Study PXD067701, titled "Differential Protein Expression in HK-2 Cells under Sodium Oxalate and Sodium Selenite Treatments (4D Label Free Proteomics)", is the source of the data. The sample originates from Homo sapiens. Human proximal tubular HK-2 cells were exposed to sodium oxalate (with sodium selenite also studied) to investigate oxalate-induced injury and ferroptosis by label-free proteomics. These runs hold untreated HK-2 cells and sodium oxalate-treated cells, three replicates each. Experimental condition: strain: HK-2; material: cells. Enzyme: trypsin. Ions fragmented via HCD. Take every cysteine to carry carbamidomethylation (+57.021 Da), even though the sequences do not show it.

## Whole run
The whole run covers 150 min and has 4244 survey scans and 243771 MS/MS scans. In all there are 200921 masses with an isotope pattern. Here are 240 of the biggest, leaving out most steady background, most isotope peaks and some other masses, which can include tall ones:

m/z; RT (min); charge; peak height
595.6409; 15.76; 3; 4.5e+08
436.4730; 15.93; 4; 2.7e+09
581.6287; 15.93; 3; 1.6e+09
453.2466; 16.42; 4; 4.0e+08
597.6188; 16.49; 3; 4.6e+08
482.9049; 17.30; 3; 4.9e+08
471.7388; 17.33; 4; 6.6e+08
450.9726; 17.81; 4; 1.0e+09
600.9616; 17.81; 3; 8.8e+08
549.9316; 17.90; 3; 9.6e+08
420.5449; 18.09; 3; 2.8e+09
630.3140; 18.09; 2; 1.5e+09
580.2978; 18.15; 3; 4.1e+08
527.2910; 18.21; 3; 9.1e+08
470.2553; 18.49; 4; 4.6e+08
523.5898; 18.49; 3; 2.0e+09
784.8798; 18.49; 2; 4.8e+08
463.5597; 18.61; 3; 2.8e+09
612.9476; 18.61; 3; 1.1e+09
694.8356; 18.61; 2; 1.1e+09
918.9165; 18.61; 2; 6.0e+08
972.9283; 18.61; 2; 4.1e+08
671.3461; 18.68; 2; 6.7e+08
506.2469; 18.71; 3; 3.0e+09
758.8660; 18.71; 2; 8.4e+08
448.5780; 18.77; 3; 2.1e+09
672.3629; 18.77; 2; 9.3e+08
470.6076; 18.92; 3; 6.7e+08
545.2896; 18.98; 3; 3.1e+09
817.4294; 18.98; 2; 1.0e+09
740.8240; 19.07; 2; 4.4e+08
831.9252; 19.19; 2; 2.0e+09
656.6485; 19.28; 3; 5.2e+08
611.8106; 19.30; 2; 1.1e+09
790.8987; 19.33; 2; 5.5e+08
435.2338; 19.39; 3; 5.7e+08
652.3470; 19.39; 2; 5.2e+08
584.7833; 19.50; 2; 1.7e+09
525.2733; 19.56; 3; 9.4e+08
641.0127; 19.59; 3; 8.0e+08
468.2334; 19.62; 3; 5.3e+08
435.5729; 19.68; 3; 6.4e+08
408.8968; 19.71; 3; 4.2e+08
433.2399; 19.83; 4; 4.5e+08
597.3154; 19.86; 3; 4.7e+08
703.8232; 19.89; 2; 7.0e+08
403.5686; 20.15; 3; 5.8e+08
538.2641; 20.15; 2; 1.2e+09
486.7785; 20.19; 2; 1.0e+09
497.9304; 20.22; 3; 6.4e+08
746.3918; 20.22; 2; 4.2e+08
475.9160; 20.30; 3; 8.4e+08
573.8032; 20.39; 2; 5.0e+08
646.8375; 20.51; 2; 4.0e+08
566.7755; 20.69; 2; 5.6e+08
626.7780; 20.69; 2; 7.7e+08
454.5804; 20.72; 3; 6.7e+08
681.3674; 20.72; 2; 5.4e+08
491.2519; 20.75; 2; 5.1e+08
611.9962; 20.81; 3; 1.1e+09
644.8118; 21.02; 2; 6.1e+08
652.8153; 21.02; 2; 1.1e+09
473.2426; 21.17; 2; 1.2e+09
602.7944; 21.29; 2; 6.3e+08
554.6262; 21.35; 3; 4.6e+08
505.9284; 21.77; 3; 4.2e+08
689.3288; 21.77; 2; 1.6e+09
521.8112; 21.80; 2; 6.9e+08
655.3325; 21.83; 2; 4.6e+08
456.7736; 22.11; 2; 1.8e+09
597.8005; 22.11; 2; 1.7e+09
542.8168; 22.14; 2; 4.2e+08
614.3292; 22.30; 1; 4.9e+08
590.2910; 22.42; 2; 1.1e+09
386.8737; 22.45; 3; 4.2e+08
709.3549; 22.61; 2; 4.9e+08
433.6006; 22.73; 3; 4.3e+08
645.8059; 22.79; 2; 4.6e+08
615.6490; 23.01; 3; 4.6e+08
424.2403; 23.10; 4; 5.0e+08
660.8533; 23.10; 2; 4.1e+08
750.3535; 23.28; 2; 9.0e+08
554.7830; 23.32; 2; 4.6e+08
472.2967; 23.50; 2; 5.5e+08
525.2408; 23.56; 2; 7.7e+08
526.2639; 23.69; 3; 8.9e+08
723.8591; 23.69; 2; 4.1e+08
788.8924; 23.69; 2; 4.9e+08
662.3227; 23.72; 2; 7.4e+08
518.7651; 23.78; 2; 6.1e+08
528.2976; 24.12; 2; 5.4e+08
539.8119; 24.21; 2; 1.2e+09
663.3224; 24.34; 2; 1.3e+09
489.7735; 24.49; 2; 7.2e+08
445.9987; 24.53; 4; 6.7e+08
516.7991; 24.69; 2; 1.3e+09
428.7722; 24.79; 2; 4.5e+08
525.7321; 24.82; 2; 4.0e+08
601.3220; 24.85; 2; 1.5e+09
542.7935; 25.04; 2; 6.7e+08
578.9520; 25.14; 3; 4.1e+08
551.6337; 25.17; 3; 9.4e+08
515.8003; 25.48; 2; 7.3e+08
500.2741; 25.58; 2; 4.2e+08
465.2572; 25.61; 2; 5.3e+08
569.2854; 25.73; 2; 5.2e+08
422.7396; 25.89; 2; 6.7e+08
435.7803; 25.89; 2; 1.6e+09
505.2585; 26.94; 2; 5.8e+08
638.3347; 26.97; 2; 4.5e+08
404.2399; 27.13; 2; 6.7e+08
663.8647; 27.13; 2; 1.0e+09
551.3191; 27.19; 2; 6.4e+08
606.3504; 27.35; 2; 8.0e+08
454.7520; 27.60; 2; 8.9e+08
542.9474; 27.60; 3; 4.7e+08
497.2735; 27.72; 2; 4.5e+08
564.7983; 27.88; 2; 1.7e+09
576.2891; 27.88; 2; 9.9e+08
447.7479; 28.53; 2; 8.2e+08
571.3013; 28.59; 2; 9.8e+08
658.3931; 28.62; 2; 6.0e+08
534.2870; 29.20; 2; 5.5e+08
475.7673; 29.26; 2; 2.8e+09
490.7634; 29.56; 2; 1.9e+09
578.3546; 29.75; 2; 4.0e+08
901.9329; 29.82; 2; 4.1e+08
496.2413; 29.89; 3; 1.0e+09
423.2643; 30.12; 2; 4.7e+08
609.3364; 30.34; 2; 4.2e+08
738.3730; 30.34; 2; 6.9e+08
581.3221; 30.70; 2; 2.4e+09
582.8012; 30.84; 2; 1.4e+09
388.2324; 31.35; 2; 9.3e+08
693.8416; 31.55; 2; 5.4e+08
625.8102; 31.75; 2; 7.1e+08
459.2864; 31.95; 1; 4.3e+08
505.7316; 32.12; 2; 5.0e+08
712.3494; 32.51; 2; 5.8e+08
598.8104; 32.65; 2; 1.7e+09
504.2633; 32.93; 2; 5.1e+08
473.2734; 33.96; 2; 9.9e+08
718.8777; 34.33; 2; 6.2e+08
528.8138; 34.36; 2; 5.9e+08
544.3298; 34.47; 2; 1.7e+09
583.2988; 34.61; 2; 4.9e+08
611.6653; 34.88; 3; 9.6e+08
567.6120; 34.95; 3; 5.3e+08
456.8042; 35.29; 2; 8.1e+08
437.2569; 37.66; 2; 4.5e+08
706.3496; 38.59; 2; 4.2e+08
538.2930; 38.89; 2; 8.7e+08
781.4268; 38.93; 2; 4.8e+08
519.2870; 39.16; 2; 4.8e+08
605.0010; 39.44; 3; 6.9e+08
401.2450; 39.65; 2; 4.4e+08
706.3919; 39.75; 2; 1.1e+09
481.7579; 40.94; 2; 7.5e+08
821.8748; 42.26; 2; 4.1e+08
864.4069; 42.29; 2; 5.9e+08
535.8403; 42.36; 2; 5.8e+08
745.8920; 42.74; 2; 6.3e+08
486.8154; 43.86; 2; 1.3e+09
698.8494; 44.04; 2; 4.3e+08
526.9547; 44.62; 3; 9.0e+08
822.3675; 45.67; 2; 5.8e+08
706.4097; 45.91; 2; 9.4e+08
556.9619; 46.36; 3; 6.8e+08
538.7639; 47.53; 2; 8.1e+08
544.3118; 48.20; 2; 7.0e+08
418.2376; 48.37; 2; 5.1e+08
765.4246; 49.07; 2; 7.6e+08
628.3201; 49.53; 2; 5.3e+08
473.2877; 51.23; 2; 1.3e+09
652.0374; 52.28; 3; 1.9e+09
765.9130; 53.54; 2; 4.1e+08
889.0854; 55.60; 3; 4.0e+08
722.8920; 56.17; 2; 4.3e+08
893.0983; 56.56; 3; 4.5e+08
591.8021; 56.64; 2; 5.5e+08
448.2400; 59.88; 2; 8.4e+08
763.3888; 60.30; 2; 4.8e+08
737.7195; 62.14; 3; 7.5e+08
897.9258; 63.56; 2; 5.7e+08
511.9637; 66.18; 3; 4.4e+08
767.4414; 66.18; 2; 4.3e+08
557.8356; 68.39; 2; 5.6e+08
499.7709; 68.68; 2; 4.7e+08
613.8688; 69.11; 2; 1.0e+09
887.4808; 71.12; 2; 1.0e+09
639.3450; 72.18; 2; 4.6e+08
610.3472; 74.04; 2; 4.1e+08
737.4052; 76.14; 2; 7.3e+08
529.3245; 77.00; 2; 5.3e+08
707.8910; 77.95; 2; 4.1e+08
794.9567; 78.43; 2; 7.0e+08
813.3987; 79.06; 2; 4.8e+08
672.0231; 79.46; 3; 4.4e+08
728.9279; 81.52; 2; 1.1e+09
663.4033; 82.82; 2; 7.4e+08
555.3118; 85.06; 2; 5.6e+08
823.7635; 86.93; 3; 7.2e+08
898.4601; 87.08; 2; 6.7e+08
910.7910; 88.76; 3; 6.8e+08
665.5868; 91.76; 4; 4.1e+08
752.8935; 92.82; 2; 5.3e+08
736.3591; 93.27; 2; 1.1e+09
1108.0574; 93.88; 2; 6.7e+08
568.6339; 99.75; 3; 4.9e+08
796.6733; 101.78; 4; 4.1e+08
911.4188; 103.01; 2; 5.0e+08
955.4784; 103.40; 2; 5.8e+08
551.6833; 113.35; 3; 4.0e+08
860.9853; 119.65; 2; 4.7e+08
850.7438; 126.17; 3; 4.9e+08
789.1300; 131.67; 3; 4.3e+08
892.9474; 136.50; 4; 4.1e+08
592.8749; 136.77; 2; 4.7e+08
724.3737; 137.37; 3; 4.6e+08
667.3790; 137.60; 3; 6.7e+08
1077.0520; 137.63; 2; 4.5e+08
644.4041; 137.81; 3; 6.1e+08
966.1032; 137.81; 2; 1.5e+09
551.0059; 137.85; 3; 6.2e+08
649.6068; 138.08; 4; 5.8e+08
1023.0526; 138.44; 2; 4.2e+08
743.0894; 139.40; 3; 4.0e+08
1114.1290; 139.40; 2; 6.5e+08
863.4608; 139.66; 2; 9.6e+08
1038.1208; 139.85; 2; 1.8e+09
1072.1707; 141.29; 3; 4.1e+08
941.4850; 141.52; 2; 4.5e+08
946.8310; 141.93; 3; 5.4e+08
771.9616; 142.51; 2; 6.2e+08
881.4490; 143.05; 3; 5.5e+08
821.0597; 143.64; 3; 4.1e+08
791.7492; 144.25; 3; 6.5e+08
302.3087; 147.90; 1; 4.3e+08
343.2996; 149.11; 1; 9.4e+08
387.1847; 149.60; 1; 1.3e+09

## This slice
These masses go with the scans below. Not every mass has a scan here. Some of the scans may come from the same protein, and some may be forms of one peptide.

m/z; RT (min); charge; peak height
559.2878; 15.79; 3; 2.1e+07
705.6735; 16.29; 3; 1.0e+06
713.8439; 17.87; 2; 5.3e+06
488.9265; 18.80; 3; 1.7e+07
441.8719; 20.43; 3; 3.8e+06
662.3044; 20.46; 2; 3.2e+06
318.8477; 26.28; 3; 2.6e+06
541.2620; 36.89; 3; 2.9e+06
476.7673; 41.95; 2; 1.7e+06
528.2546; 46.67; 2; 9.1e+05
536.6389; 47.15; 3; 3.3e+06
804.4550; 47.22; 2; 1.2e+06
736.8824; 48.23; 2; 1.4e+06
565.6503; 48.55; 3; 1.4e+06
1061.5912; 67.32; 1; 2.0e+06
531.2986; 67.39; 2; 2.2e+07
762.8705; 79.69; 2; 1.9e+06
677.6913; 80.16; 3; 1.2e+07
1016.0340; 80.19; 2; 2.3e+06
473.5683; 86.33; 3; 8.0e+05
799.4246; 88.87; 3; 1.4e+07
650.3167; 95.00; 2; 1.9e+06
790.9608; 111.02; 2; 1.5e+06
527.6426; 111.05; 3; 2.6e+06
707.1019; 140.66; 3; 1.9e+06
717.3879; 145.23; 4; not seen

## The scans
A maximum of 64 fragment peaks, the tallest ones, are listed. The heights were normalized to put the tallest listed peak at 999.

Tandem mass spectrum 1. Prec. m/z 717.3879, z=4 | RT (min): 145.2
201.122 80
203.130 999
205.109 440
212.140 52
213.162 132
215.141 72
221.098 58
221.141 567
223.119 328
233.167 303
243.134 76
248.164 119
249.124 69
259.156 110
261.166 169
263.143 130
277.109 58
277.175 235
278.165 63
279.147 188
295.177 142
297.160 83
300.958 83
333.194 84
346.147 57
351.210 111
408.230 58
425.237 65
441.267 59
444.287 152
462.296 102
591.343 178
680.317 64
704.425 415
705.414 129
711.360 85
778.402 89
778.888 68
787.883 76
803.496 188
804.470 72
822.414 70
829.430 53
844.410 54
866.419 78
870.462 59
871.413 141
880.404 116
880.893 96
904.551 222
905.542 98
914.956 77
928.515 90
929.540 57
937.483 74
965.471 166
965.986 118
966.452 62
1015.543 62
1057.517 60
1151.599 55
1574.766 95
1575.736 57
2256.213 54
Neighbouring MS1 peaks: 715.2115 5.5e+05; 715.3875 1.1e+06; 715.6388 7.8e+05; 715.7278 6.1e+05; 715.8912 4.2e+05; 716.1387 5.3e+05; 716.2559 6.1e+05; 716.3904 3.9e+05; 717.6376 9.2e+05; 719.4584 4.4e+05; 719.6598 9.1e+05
What each peak is: 233.167 [a2]; 248.164 [y2]; 261.166 [b2]; 408.230 [b3]; 444.287 [y4-H2O]; 462.296 [y4]; 591.343 [y5]; 704.425 [y6]; 778.888 [b14-H2O 2+]; 787.883 [b14 2+]; 803.496 [y7]; 904.551 [y8]; 937.483 [b8]; 1574.766 [b14]
Sequences that fit:
#1 LFFESLEAQGSHLDIFQTVLETITK	high
Protein: Endoplasmic reticulum aminopeptidase 2 (ERAP2, Q6P179)

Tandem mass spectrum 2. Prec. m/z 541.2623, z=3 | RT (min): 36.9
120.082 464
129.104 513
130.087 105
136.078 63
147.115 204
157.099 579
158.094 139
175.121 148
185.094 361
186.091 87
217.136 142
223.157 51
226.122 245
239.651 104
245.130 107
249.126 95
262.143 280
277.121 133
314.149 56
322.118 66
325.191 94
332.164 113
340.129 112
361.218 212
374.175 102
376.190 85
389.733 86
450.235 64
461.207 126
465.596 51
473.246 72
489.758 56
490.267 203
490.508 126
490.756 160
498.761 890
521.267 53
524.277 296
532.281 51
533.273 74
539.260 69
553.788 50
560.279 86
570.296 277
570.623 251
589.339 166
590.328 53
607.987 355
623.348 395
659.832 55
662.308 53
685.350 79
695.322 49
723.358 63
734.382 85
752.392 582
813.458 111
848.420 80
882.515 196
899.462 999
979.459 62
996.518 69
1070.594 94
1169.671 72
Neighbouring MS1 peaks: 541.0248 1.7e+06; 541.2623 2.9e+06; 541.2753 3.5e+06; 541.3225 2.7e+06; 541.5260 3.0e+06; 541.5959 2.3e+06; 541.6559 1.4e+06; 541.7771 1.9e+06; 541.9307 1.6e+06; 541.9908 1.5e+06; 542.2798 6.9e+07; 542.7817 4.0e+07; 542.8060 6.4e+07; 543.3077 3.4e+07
What each peak is: 136.078 [imm Y]; 158.094 [a2]; 175.121 [y1]; 186.091 [b2]; 662.308 [y10 2+]; 685.350 [y5]; 848.420 [y6]; 979.459 [y7]
Sequences that fit:
#1 NAINTEMYHEIMR	high
Protein: Enoyl-CoA delta isomerase 2 (ECI2, O75521)

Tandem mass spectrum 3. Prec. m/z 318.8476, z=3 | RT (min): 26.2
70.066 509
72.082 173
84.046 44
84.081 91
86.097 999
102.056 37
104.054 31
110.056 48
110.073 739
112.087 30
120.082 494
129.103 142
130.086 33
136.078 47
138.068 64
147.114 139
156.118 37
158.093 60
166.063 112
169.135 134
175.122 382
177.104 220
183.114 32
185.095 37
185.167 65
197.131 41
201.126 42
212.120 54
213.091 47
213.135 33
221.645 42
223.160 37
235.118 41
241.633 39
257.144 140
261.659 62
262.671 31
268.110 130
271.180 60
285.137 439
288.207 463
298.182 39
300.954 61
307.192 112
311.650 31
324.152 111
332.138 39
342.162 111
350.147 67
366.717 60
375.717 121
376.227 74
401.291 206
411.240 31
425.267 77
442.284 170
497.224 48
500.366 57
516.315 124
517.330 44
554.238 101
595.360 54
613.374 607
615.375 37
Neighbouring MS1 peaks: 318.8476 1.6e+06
What each peak is: 70.066 [imm P]; 86.097 [imm L/I]; 110.073 [imm H]; 112.087 [imm R-NH3]; 120.082 [imm F]; 158.093 [y1-NH3]; 175.122 [y1]; 177.104 [a2]; 185.095 [int PD-CO]; 213.091 [int PD]; 257.144 [int FH-CO]; 271.180 [y2-NH3]; 285.137 [int FH]; 288.207 [y2]; 298.182 [y5-H2O 2+]; 307.192 [y5 2+]; 324.152 [b3-H2O]; 342.162 [b3]; 350.147 [int HPD]; 366.717 [y6-H2O 2+]; 375.717 [y6 2+]; 401.291 [y3]; 497.224 [int FHPD]; 516.315 [y4]; 554.238 [b5]; 595.360 [y5-H2O]; 613.374 [y5]
Sequences that fit:
#1 GFHPDLLR	very high
Protein: Krueppel-like factor 16 (KLF16, Q9BXK1)

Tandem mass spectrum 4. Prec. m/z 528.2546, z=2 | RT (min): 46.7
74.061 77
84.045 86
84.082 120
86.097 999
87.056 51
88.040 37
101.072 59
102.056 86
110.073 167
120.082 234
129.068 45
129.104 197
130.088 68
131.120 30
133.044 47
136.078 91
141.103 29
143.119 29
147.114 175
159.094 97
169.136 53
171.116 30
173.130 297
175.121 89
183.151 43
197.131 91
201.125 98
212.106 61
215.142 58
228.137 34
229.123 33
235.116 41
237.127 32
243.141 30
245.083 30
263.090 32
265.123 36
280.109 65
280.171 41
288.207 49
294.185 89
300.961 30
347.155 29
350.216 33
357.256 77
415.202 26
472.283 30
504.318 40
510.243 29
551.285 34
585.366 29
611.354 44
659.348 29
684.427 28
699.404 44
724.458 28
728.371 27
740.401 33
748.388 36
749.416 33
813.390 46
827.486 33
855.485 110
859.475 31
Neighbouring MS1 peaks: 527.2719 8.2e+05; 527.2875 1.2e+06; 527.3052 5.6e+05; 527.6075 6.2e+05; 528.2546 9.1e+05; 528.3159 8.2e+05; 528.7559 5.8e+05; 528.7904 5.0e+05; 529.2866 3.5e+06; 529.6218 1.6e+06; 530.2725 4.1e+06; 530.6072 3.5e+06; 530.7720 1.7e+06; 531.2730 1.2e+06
What each peak is: 84.045 [imm E-H2O]; 84.082 [imm K-NH3]; 86.097 [imm L/I]; 88.040 [imm D]; 102.056 [imm E]; 120.082 [imm F]; 129.104 [y1-H2O]; 130.088 [y1-NH3]; 133.044 [a1]; 147.114 [y1]; 280.109 [a2]; 294.185 [y2]; 504.318 [y4]; 748.388 [y6]
Sequences that fit:
#1 CFDEPLFK	low
Protein: Endoplasmic reticulum aminopeptidase 2 (ERAP2, Q6P179), if the peptide is right

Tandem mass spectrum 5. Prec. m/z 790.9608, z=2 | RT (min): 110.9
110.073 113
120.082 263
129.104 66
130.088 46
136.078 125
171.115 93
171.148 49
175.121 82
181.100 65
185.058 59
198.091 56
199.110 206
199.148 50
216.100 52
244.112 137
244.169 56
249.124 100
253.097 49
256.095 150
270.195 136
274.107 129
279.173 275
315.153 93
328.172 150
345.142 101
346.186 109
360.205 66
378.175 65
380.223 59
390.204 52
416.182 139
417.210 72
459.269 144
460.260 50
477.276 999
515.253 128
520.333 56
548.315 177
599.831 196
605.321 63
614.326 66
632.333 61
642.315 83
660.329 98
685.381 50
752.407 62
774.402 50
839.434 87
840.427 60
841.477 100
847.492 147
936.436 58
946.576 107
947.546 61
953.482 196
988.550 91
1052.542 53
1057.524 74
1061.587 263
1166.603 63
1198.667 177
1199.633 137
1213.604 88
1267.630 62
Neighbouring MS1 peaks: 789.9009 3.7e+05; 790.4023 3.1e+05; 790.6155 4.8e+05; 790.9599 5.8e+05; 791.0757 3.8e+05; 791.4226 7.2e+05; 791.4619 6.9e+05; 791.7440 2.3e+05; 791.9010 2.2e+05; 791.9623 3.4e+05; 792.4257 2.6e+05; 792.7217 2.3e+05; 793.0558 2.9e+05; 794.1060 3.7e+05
What each peak is: 110.073 [imm H]; 120.082 [imm F]; 129.104 [a2]; 175.121 [y1]; 360.205 [y4]; 459.269 [y5]; 520.333 [b5]; 599.831 [y11 2+]; 847.492 [y8]; 946.576 [y9]; 1061.587 [y10]; 1198.667 [y11]
Sequences that fit:
#1 VGLIHDVFQLVGAGR	high
Protein: Endoplasmic reticulum aminopeptidase 2 (ERAP2, Q6P179)
Probable second peptide in the scan: DSAAAVVVYDITNVNSFQQTTK/3 at m/z 791.07, with 274.107 [b3]; 416.182 [b5]; 477.276 [y4]; 515.253 [b6]; 614.326 [b7]; 752.407 [y6]; 839.434 [y7]; 953.482 [y8]; 1166.603 [y10]

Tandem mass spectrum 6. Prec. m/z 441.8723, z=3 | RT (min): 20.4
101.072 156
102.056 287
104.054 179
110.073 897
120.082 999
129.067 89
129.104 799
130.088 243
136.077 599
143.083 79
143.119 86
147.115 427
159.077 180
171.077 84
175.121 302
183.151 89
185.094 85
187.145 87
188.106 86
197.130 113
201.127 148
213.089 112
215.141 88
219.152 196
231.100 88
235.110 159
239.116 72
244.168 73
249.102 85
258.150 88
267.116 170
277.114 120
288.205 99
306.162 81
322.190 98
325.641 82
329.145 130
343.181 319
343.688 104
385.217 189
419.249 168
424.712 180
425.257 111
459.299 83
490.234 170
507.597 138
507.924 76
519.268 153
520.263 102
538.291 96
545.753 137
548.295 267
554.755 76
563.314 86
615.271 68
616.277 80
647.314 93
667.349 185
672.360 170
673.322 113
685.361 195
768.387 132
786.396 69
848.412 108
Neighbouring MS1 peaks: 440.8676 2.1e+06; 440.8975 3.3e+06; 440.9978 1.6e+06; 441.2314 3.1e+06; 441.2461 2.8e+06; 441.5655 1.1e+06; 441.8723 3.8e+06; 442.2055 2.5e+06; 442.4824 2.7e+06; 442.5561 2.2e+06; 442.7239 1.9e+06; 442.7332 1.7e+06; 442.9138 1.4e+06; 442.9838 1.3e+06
Against scan 2, the neutral mass is about 298.17 Da lighter. Recurring here: that scan's y1, y5 and y6.
What each peak is: 102.056 [imm E]; 104.054 [imm M]; 110.073 [imm H]; 136.077 [imm Y]; 175.121 [y1]; 188.106 [a2]; 306.162 [y2]; 343.181 [y5 2+]; 419.249 [y3]; 424.712 [y6 2+]; 490.234 [y7 2+]; 545.753 [y8-H2O 2+]; 548.295 [y4]; 554.755 [y8 2+]; 667.349 [y5-H2O]; 685.361 [y5]; 848.412 [y6]
Sequences that fit:
#1 NTEMYHEIMR	very high
Protein: Enoyl-CoA delta isomerase 2 (ECI2, O75521)

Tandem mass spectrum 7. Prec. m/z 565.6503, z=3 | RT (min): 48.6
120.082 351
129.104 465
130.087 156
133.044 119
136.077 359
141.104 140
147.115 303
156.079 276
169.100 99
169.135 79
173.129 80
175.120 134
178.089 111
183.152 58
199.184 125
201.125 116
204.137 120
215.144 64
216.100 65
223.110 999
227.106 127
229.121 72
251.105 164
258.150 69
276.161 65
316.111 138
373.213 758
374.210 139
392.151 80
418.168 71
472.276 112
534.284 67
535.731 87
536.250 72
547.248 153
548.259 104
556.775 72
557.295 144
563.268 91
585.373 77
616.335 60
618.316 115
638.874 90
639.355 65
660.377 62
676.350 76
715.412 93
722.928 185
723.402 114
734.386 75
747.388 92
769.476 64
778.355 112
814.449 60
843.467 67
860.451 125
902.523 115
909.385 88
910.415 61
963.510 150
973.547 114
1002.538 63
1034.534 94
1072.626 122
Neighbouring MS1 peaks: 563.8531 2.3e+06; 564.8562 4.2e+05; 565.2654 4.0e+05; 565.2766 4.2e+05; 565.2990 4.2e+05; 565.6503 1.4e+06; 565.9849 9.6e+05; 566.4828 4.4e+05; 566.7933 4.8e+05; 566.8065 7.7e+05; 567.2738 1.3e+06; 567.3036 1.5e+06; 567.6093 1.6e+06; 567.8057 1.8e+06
What each peak is: 129.104 [y1-H2O]; 130.087 [y1-NH3]; 136.077 [imm Y]; 147.115 [y1]; 223.110 [a2]; 251.105 [b2]; 258.150 [y2-H2O]; 276.161 [y2]; 373.213 [y3]; 472.276 [y4]; 585.373 [y5]; 638.874 [y11 2+]; 676.350 [int PAHEQI]; 722.928 [y13 2+]; 769.476 [y7]
Sequences that fit:
#1 SYPAHEQIALLVPEK	very high
Protein: Endoplasmic reticulum aminopeptidase 2 (ERAP2, Q6P179)

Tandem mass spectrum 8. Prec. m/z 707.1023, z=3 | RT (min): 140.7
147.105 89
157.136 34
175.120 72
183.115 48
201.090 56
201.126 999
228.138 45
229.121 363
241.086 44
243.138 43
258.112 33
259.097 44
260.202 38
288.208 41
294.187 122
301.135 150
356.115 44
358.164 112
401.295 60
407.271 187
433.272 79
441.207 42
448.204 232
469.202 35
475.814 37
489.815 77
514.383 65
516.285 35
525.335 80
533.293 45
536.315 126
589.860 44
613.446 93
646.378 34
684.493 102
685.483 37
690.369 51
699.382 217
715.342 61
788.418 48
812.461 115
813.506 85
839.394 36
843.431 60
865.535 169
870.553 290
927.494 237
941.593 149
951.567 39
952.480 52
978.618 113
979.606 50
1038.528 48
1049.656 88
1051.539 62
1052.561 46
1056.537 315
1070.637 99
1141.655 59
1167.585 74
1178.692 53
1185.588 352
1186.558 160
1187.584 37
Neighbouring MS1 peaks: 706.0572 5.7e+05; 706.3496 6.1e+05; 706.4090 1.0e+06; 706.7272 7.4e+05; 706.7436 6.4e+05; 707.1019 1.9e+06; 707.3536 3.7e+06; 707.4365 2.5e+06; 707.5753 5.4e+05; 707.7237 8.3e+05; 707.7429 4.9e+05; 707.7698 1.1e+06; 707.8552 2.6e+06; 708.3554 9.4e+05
What each peak is: 175.120 [y1]; 228.138 [b2]; 258.112 [int EAG]; 288.208 [y2]; 401.295 [y3]; 407.271 [y7 2+]; 433.272 [b8 2+]; 489.815 [b9 2+]; 514.383 [y4]; 525.335 [b10 2+]; 589.860 [b11 2+]; 613.446 [y5]; 684.493 [y6]; 865.535 [b8]; 870.553 [y8]; 941.593 [y9]; 978.618 [b9]; 1049.656 [b10]; 1070.637 [y10]; 1141.655 [y11]; 1178.692 [b11]
Sequences that fit:
#1 VQLRPLSALAEAGEAVLLLR	very high
Protein: Uncharacterized protein KIAA2013 (KIAA2013, Q8IYS2)

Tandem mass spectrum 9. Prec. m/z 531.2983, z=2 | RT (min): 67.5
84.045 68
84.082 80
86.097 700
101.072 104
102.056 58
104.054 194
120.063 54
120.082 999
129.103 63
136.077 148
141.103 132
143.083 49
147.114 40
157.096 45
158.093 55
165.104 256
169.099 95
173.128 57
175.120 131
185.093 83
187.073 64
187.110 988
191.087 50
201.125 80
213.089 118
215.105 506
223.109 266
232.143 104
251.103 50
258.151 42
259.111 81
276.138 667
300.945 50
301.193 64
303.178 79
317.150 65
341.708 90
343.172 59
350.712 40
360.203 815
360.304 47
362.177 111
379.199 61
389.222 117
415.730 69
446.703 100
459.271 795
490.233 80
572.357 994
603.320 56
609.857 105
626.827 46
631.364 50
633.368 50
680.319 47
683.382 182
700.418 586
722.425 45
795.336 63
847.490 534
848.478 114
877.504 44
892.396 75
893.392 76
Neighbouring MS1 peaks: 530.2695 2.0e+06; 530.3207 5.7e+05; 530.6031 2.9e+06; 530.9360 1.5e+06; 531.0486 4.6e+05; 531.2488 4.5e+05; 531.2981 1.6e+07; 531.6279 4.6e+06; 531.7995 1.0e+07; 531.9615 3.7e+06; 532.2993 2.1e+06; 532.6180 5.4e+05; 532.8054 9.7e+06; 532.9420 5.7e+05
Compared with scan 5, the neutral mass is about 519.32 Da lighter. Shared peaks include scan 5's y1, y4, y5 and y8.
What each peak is: 84.045 [imm Q-NH3]; 86.097 [imm L/I]; 101.072 [imm Q]; 120.082 [imm F]; 158.093 [y1-NH3]; 175.120 [y1]; 187.110 [a2]; 215.105 [b2]; 232.143 [y2]; 276.138 [int FQ]; 303.178 [y3]; 343.172 [y4-NH3]; 350.712 [y7 2+]; 360.203 [y4]; 362.177 [b3]; 389.222 [int FQL]; 415.730 [y8-NH3 2+]; 459.271 [y5]; 490.233 [b4]; 572.357 [y6]; 603.320 [b5]; 700.418 [y7]; 847.490 [y8]
Sequences that fit:
#1 DVFQLVGAGR	very high
Protein: Endoplasmic reticulum aminopeptidase 2 (ERAP2, Q6P179)

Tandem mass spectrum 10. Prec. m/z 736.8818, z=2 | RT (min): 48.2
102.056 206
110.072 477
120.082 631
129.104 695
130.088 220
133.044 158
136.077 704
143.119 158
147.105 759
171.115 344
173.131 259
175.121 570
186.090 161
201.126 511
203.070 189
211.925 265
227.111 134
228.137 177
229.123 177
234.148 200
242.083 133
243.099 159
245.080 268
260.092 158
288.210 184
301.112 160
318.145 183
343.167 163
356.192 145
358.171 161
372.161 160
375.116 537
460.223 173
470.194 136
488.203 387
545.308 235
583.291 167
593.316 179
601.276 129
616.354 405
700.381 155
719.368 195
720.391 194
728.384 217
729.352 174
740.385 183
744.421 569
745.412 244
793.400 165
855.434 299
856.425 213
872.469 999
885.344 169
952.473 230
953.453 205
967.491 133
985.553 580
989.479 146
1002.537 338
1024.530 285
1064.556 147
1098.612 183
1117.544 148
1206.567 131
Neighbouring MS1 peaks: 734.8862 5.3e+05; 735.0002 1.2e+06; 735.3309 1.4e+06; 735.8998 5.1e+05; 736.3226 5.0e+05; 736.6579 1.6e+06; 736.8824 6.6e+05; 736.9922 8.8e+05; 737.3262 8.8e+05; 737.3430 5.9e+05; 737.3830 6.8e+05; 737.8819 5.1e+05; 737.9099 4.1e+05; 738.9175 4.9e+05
What each peak is: 102.056 [imm E]; 175.121 [y1]; 203.070 [b2]; 242.083 [b3-H2O]; 260.092 [b3]; 288.210 [y2]; 375.116 [b4]; 470.194 [b5-H2O]; 488.203 [b5]; 545.308 [y4]; 601.276 [b6]; 616.354 [y5]; 729.352 [b7]; 744.421 [y6]; 855.434 [y7-NH3]; 872.469 [y7]; 985.553 [y8]; 1098.612 [y9]
Sequences that fit:
#1 DSGDLLQQAQEIR	very high
Protein: Nicotinate phosphoribosyltransferase (NAPRT, Q6XQN6)

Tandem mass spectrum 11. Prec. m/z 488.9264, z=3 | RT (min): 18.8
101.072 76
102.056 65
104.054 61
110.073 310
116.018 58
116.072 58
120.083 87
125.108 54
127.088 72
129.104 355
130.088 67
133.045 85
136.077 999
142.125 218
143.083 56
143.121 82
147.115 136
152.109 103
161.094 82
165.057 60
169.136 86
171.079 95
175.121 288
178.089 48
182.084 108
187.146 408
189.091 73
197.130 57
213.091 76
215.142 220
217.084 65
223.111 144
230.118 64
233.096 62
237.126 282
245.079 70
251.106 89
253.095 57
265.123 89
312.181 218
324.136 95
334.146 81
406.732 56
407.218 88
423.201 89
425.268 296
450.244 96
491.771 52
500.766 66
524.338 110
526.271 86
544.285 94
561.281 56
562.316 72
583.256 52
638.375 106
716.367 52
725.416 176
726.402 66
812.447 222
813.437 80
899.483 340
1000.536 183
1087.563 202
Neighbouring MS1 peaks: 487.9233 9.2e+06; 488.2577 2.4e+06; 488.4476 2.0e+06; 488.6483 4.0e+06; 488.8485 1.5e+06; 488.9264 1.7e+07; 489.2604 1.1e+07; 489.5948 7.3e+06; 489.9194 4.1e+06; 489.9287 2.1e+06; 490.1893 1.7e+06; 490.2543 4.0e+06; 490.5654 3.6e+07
What each peak is: 110.073 [imm H]; 136.077 [imm Y]; 161.094 [int ST-CO]; 171.079 [int ST-H2O]; 175.121 [y1]; 187.146 [a2]; 189.091 [int ST]; 197.130 [b2-H2O]; 215.142 [b2]; 223.111 [int YS-CO]; 233.096 [int YS-H2O]; 237.126 [int TY-CO]; 251.106 [int YS]; 265.123 [int TY]; 312.181 [y2]; 406.732 [y7 2+]; 425.268 [y3]; 450.244 [y8 2+]; 500.766 [y9 2+]; 524.338 [y4]; 544.285 [y10 2+]; 638.375 [y5]; 725.416 [y6]; 812.447 [y7]; 899.483 [y8]; 1000.536 [y9]; 1087.563 [y10]
Sequences that fit:
#1 LTYSTSSSNVIHR	very high
Protein: Endoplasmic reticulum aminopeptidase 2 (ERAP2, Q6P179)

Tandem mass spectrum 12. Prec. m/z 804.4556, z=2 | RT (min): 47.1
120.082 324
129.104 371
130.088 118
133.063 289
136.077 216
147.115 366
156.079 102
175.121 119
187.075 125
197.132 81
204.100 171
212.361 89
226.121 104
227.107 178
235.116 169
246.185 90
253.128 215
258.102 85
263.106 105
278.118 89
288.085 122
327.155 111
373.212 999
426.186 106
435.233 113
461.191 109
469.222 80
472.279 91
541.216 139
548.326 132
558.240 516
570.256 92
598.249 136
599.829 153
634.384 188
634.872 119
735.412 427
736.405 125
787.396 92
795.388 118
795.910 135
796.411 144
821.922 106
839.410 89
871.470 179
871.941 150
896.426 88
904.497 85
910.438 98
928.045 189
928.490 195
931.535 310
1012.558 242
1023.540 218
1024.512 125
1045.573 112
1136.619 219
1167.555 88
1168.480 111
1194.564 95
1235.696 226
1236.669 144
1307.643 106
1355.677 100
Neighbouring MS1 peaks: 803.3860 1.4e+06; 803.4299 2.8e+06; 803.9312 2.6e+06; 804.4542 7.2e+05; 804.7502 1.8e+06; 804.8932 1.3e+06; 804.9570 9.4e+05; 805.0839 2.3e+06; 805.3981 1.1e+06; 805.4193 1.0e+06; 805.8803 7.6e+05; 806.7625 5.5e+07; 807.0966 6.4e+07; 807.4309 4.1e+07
Relative to scan 7, this peptide measures about 87.03 Da lighter. The peaks in common include that scan's y1, y3 and y4.
What each peak is: 129.104 [y1-H2O]; 130.088 [y1-NH3]; 136.077 [imm Y]; 147.115 [y1]; 373.212 [y3]; 469.222 [b4]; 472.279 [y4]; 839.410 [b7]; 910.438 [b8]; 1023.540 [b9]; 1136.619 [b10]; 1235.696 [b11]
Sequences that fit:
#1 YPAHEQIALLVPEK	very high
Protein: Endoplasmic reticulum aminopeptidase 2 (ERAP2, Q6P179)

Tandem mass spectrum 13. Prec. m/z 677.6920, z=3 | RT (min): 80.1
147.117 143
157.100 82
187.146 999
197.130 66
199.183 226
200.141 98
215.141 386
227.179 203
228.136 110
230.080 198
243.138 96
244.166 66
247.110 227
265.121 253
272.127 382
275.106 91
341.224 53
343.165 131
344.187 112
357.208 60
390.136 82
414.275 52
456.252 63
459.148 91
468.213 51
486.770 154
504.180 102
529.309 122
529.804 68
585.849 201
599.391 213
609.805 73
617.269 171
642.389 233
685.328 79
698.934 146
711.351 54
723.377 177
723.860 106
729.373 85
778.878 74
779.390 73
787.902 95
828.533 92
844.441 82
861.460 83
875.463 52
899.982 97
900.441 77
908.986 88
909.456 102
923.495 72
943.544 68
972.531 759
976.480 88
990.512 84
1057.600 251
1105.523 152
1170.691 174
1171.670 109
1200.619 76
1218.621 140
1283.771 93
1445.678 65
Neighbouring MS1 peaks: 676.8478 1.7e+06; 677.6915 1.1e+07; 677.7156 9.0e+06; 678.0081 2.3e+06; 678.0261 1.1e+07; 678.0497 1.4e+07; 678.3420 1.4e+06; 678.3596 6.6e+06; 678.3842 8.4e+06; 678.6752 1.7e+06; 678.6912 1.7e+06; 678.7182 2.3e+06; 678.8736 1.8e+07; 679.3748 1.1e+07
What each peak is: 147.117 [y1]; 187.146 [a2]; 197.130 [b2-H2O]; 215.141 [b2]; 228.136 [int GGL]; 341.224 [int GGLL]; 344.187 [b3]; 609.805 [y10 2+]; 723.377 [y13 2+]; 778.878 [y14-H2O 2+]; 779.390 [y14-NH3 2+]; 787.902 [y14 2+]; 844.441 [y15 2+]; 861.460 [y7]; 900.441 [y16-NH3 2+]; 976.480 [y8]; 1105.523 [y9]; 1200.619 [y10-H2O]; 1218.621 [y10]
Sequences that fit:
#1 TIELEGGLLEDHFETTVK	high
Protein: Endoplasmic reticulum aminopeptidase 2 (ERAP2, Q6P179)

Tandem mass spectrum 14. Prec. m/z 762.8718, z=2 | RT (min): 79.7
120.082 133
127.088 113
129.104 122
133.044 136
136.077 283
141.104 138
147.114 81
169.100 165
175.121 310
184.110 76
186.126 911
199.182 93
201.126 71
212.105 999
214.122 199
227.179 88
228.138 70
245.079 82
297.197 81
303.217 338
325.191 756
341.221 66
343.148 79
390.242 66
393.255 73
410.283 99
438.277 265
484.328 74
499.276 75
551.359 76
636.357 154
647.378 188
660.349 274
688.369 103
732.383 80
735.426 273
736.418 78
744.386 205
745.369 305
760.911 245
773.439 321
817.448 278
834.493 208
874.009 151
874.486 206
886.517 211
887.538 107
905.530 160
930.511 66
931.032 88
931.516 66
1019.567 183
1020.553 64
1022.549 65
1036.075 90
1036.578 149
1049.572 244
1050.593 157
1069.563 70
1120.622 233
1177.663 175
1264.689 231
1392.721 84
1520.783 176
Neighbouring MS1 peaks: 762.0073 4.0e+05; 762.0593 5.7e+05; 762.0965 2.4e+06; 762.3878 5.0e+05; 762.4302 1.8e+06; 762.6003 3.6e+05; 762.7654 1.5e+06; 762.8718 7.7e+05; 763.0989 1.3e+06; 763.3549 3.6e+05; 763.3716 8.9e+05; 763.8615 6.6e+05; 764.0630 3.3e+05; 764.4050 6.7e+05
What each peak is: 120.082 [imm F]; 133.044 [imm C(cam)]; 175.121 [y1]; 245.079 [b2]; 636.357 [y5]; 735.426 [y6]; 834.493 [y7]; 905.530 [y8]; 1019.567 [y9]; 1120.622 [y10]
Sequences that fit:
#1 DECTNAVVNFLSR	very high
Protein: Enoyl-CoA delta isomerase 2 (ECI2, O75521)

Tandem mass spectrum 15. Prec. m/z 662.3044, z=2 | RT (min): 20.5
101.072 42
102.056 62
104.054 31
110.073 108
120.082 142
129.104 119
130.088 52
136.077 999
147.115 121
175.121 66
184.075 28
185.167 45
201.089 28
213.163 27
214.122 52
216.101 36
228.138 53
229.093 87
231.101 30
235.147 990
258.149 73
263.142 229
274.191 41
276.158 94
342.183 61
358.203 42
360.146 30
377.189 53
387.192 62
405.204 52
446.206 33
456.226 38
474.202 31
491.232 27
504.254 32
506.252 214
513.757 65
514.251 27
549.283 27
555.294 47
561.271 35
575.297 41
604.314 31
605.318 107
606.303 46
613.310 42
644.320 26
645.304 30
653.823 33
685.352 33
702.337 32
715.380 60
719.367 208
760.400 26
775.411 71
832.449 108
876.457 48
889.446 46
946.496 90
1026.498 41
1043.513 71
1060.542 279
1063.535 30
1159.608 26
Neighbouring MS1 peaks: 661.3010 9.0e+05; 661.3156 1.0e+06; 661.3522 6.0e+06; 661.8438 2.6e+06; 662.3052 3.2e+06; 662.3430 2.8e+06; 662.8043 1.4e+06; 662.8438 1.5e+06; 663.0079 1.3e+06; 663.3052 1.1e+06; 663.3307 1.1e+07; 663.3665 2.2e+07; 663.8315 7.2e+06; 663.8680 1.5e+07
What each peak is: no ion series assigned
Sequences that fit: unknown

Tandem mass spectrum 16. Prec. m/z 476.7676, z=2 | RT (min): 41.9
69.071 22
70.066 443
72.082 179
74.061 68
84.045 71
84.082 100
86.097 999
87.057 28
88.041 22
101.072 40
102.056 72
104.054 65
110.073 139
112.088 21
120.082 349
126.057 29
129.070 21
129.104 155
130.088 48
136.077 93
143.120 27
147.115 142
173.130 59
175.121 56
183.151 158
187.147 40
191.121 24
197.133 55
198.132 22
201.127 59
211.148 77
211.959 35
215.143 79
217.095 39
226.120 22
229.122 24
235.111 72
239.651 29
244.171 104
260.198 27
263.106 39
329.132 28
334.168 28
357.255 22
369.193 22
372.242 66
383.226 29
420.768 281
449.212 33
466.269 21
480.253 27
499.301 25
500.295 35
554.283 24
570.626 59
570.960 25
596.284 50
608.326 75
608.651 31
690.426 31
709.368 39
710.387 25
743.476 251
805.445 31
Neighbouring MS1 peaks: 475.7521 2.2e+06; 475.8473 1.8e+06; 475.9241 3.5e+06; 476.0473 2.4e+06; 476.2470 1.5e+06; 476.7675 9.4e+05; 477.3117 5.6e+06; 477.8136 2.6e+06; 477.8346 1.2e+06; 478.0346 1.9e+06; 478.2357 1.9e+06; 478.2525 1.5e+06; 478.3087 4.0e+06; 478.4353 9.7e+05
What each peak is: 70.066 [imm P]; 72.082 [imm V]; 84.082 [imm K-NH3]; 86.097 [imm L/I]; 88.041 [imm D]; 120.082 [imm F]; 129.104 [y1-H2O]; 130.088 [y1-NH3]; 136.077 [imm Y]; 147.115 [y1]; 183.151 [int LP-CO]; 211.148 [int LP]; 235.111 [a2]; 244.171 [y2]; 263.106 [b2]; 357.255 [y3]; 449.212 [int DAYV]; 596.284 [b5]; 690.426 [y6]; 709.368 [b6]; 805.445 [y7]
Sequences that fit:
#1 FDAYVLPK	low
Protein: Small ribosomal subunit protein eS26 (RPS26, P62854) (or a close relative), if the peptide is right

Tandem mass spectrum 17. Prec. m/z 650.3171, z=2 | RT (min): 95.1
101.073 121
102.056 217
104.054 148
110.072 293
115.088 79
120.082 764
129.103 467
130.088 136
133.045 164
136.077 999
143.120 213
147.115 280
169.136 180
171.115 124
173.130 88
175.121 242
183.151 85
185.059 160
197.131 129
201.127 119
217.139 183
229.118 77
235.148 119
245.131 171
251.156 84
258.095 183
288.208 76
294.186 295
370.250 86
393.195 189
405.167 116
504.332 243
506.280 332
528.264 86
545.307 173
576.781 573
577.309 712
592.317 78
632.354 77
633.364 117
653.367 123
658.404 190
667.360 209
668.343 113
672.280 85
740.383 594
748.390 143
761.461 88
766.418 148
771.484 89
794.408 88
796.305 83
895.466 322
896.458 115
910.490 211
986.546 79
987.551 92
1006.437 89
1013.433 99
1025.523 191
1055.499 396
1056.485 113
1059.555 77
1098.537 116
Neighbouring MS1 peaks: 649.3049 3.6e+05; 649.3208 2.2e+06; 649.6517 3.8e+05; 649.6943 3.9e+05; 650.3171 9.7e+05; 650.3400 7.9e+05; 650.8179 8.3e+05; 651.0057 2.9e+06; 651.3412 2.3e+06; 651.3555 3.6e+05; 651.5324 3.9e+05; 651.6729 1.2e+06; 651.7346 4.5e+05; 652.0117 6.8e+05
What each peak is: 102.056 [imm E]; 120.082 [imm F]; 129.103 [y1-H2O]; 130.088 [y1-NH3]; 133.045 [imm C(cam)]; 147.115 [y1]; 217.139 [a2]; 245.131 [b2]; 294.186 [y2]; 405.167 [b3]; 504.332 [y4]; 576.781 [y9 2+]; 633.364 [y5]; 748.390 [y6]; 796.305 [b6]; 895.466 [y7]; 1006.437 [b8]; 1055.499 [y8]
Sequences that fit:
#1 FPCFDEPLFK	very high
Protein: Endoplasmic reticulum aminopeptidase 2 (ERAP2, Q6P179)

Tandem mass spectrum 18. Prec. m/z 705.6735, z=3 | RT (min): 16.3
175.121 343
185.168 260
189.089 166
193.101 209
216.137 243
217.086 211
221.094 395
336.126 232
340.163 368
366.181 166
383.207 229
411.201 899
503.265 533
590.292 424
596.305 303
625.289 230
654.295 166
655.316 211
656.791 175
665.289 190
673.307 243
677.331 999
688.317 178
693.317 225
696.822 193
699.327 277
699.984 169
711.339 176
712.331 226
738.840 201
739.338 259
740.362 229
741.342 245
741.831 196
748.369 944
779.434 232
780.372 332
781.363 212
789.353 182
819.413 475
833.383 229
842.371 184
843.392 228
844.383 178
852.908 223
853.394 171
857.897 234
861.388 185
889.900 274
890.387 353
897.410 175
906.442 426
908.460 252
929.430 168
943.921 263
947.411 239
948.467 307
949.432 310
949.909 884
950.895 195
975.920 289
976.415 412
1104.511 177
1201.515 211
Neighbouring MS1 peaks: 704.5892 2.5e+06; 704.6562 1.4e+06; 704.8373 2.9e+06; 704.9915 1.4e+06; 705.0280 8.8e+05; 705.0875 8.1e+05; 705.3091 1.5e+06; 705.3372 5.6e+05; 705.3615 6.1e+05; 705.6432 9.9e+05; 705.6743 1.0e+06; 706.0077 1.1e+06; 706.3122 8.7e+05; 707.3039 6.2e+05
What each peak is: 175.121 [y1]; 340.163 [b5]; 383.207 [a6]; 411.201 [b6]; 503.265 [y5]; 590.292 [y6]; 677.331 [y7]; 738.840 [y17-NH3 2+]; 739.338 [y17-NH3 2+ 13C]; 748.369 [y8]; 780.372 [b11]; 819.413 [y9]; 844.383 [y20-NH3 2+]; 852.908 [y20 2+]; 906.442 [y10]; 948.467 [b13]; 1104.511 [b15-H2O]
Sequences that fit:
#1 GGPGAAPGGASPASSSSAASSPSSGR	high
Protein: Krueppel-like factor 16 (KLF16, Q9BXK1)

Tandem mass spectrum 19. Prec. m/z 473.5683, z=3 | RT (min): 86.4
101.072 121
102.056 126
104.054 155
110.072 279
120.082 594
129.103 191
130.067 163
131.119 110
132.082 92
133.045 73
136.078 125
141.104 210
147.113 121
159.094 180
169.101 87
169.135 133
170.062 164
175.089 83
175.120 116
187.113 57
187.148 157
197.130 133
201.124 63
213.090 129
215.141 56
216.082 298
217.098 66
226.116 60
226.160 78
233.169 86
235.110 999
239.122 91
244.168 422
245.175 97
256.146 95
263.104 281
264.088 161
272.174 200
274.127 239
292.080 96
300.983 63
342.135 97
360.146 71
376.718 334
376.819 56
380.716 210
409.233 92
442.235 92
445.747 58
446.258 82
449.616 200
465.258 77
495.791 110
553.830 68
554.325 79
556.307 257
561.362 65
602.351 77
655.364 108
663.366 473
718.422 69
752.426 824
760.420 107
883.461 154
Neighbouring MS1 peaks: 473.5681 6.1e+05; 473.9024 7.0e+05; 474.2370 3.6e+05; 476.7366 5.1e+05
What each peak is: 104.054 [imm M]; 110.072 [imm H]; 120.082 [imm F]; 133.045 [imm C(cam)]; 169.135 [int PV-CO]; 175.120 [y1]; 197.130 [int PV]; 235.110 [a2]; 263.104 [b2]; 272.174 [y2]; 292.080 [int CM]; 376.718 [y6 2+]; 409.233 [y3]; 442.235 [y7 2+]; 556.307 [y4]; 655.364 [y5]; 752.426 [y6]; 883.461 [y7]
Sequences that fit:
#1 DFLCMPVFHPR	very high
Protein: Protein arginine N-methyltransferase 5 (PRMT5, O14744)

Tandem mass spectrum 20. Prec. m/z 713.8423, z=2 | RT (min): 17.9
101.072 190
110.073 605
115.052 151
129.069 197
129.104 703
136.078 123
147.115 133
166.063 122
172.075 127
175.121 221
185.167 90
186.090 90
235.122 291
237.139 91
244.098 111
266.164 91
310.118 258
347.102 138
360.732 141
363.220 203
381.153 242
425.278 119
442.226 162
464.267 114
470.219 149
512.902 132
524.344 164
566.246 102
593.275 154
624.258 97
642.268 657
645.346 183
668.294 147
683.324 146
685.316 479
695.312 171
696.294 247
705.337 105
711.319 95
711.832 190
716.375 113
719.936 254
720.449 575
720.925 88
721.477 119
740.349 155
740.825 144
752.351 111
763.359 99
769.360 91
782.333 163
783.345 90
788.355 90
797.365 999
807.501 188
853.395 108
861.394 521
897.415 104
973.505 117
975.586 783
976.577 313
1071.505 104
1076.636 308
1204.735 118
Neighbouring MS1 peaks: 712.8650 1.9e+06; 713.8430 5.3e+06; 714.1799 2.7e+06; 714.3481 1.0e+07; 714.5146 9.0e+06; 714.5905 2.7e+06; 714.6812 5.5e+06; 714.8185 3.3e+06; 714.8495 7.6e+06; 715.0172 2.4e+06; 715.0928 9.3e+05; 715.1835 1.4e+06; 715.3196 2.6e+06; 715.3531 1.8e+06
What each peak is: 101.072 [imm Q]; 110.073 [imm H]; 129.104 [y1-H2O]; 147.115 [y1]; 347.102 [b3]; 645.346 [y5]; 705.337 [p-NH3 2+]; 716.375 [y6]; 782.333 [b7]
Sequences that fit:
#1 ACDLNHAPCIQK	very low
Protein: Endoplasmic reticulum aminopeptidase 2 (ERAP2, Q6P179), if the peptide is right

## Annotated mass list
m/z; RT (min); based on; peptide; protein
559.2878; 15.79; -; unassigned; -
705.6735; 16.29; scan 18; GGPGAAPGGASPASSSSAASSPSSGR; KLF16
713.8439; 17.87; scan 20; ACDLNHAPCIQK (only a guess); ERAP2, if the peptide is right
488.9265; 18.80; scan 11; LTYSTSSSNVIHR; ERAP2
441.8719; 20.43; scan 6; NTEMYHEIMR; ECI2
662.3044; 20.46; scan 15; unassigned; -
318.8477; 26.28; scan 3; GFHPDLLR; KLF16
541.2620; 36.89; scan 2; NAINTEMYHEIMR; ECI2
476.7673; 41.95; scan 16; FDAYVLPK (uncertain); RPS26 (or a close relative), if the peptide is right
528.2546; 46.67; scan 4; CFDEPLFK (uncertain); ERAP2, if the peptide is right
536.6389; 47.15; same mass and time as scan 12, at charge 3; YPAHEQIALLVPEK; ERAP2
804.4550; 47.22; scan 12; YPAHEQIALLVPEK; ERAP2
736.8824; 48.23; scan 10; DSGDLLQQAQEIR; NAPRT
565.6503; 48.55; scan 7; SYPAHEQIALLVPEK; ERAP2
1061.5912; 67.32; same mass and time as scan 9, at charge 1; DVFQLVGAGR; ERAP2
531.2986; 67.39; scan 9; DVFQLVGAGR; ERAP2
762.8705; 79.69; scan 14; DECTNAVVNFLSR; ECI2
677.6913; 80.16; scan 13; TIELEGGLLEDHFETTVK; ERAP2
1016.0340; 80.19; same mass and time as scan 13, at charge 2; TIELEGGLLEDHFETTVK; ERAP2
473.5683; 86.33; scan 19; DFLCMPVFHPR; PRMT5
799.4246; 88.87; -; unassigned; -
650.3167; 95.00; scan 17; FPCFDEPLFK; ERAP2
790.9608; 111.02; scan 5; VGLIHDVFQLVGAGR; ERAP2
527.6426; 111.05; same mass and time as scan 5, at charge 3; VGLIHDVFQLVGAGR; ERAP2
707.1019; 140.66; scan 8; VQLRPLSALAEAGEAVLLLR; KIAA2013
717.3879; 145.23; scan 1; LFFESLEAQGSHLDIFQTVLETITK; ERAP2

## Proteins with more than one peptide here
- Scans 1, 5, 7, 9, 11, 12, 13 and 17: 8 peptides of Endoplasmic reticulum aminopeptidase 2 (ERAP2, Q6P179). These scans cover residues 141-155, 208-217, 241-258, 590-602, 660-674 and 916-940 of its 960 residues. Scans 4 and 20 may belong here too.
- Scans 2, 6 and 14: 3 peptides of Enoyl-CoA delta isomerase 2 (ECI2, O75521). These scans cover residues 162-174 and 378-390 of its 394 residues.
- Scans 3 and 18: 2 peptides of Krueppel-like factor 16 (KLF16, Q9BXK1). These scans cover residues 89-114 and 211-218 of its 252 residues.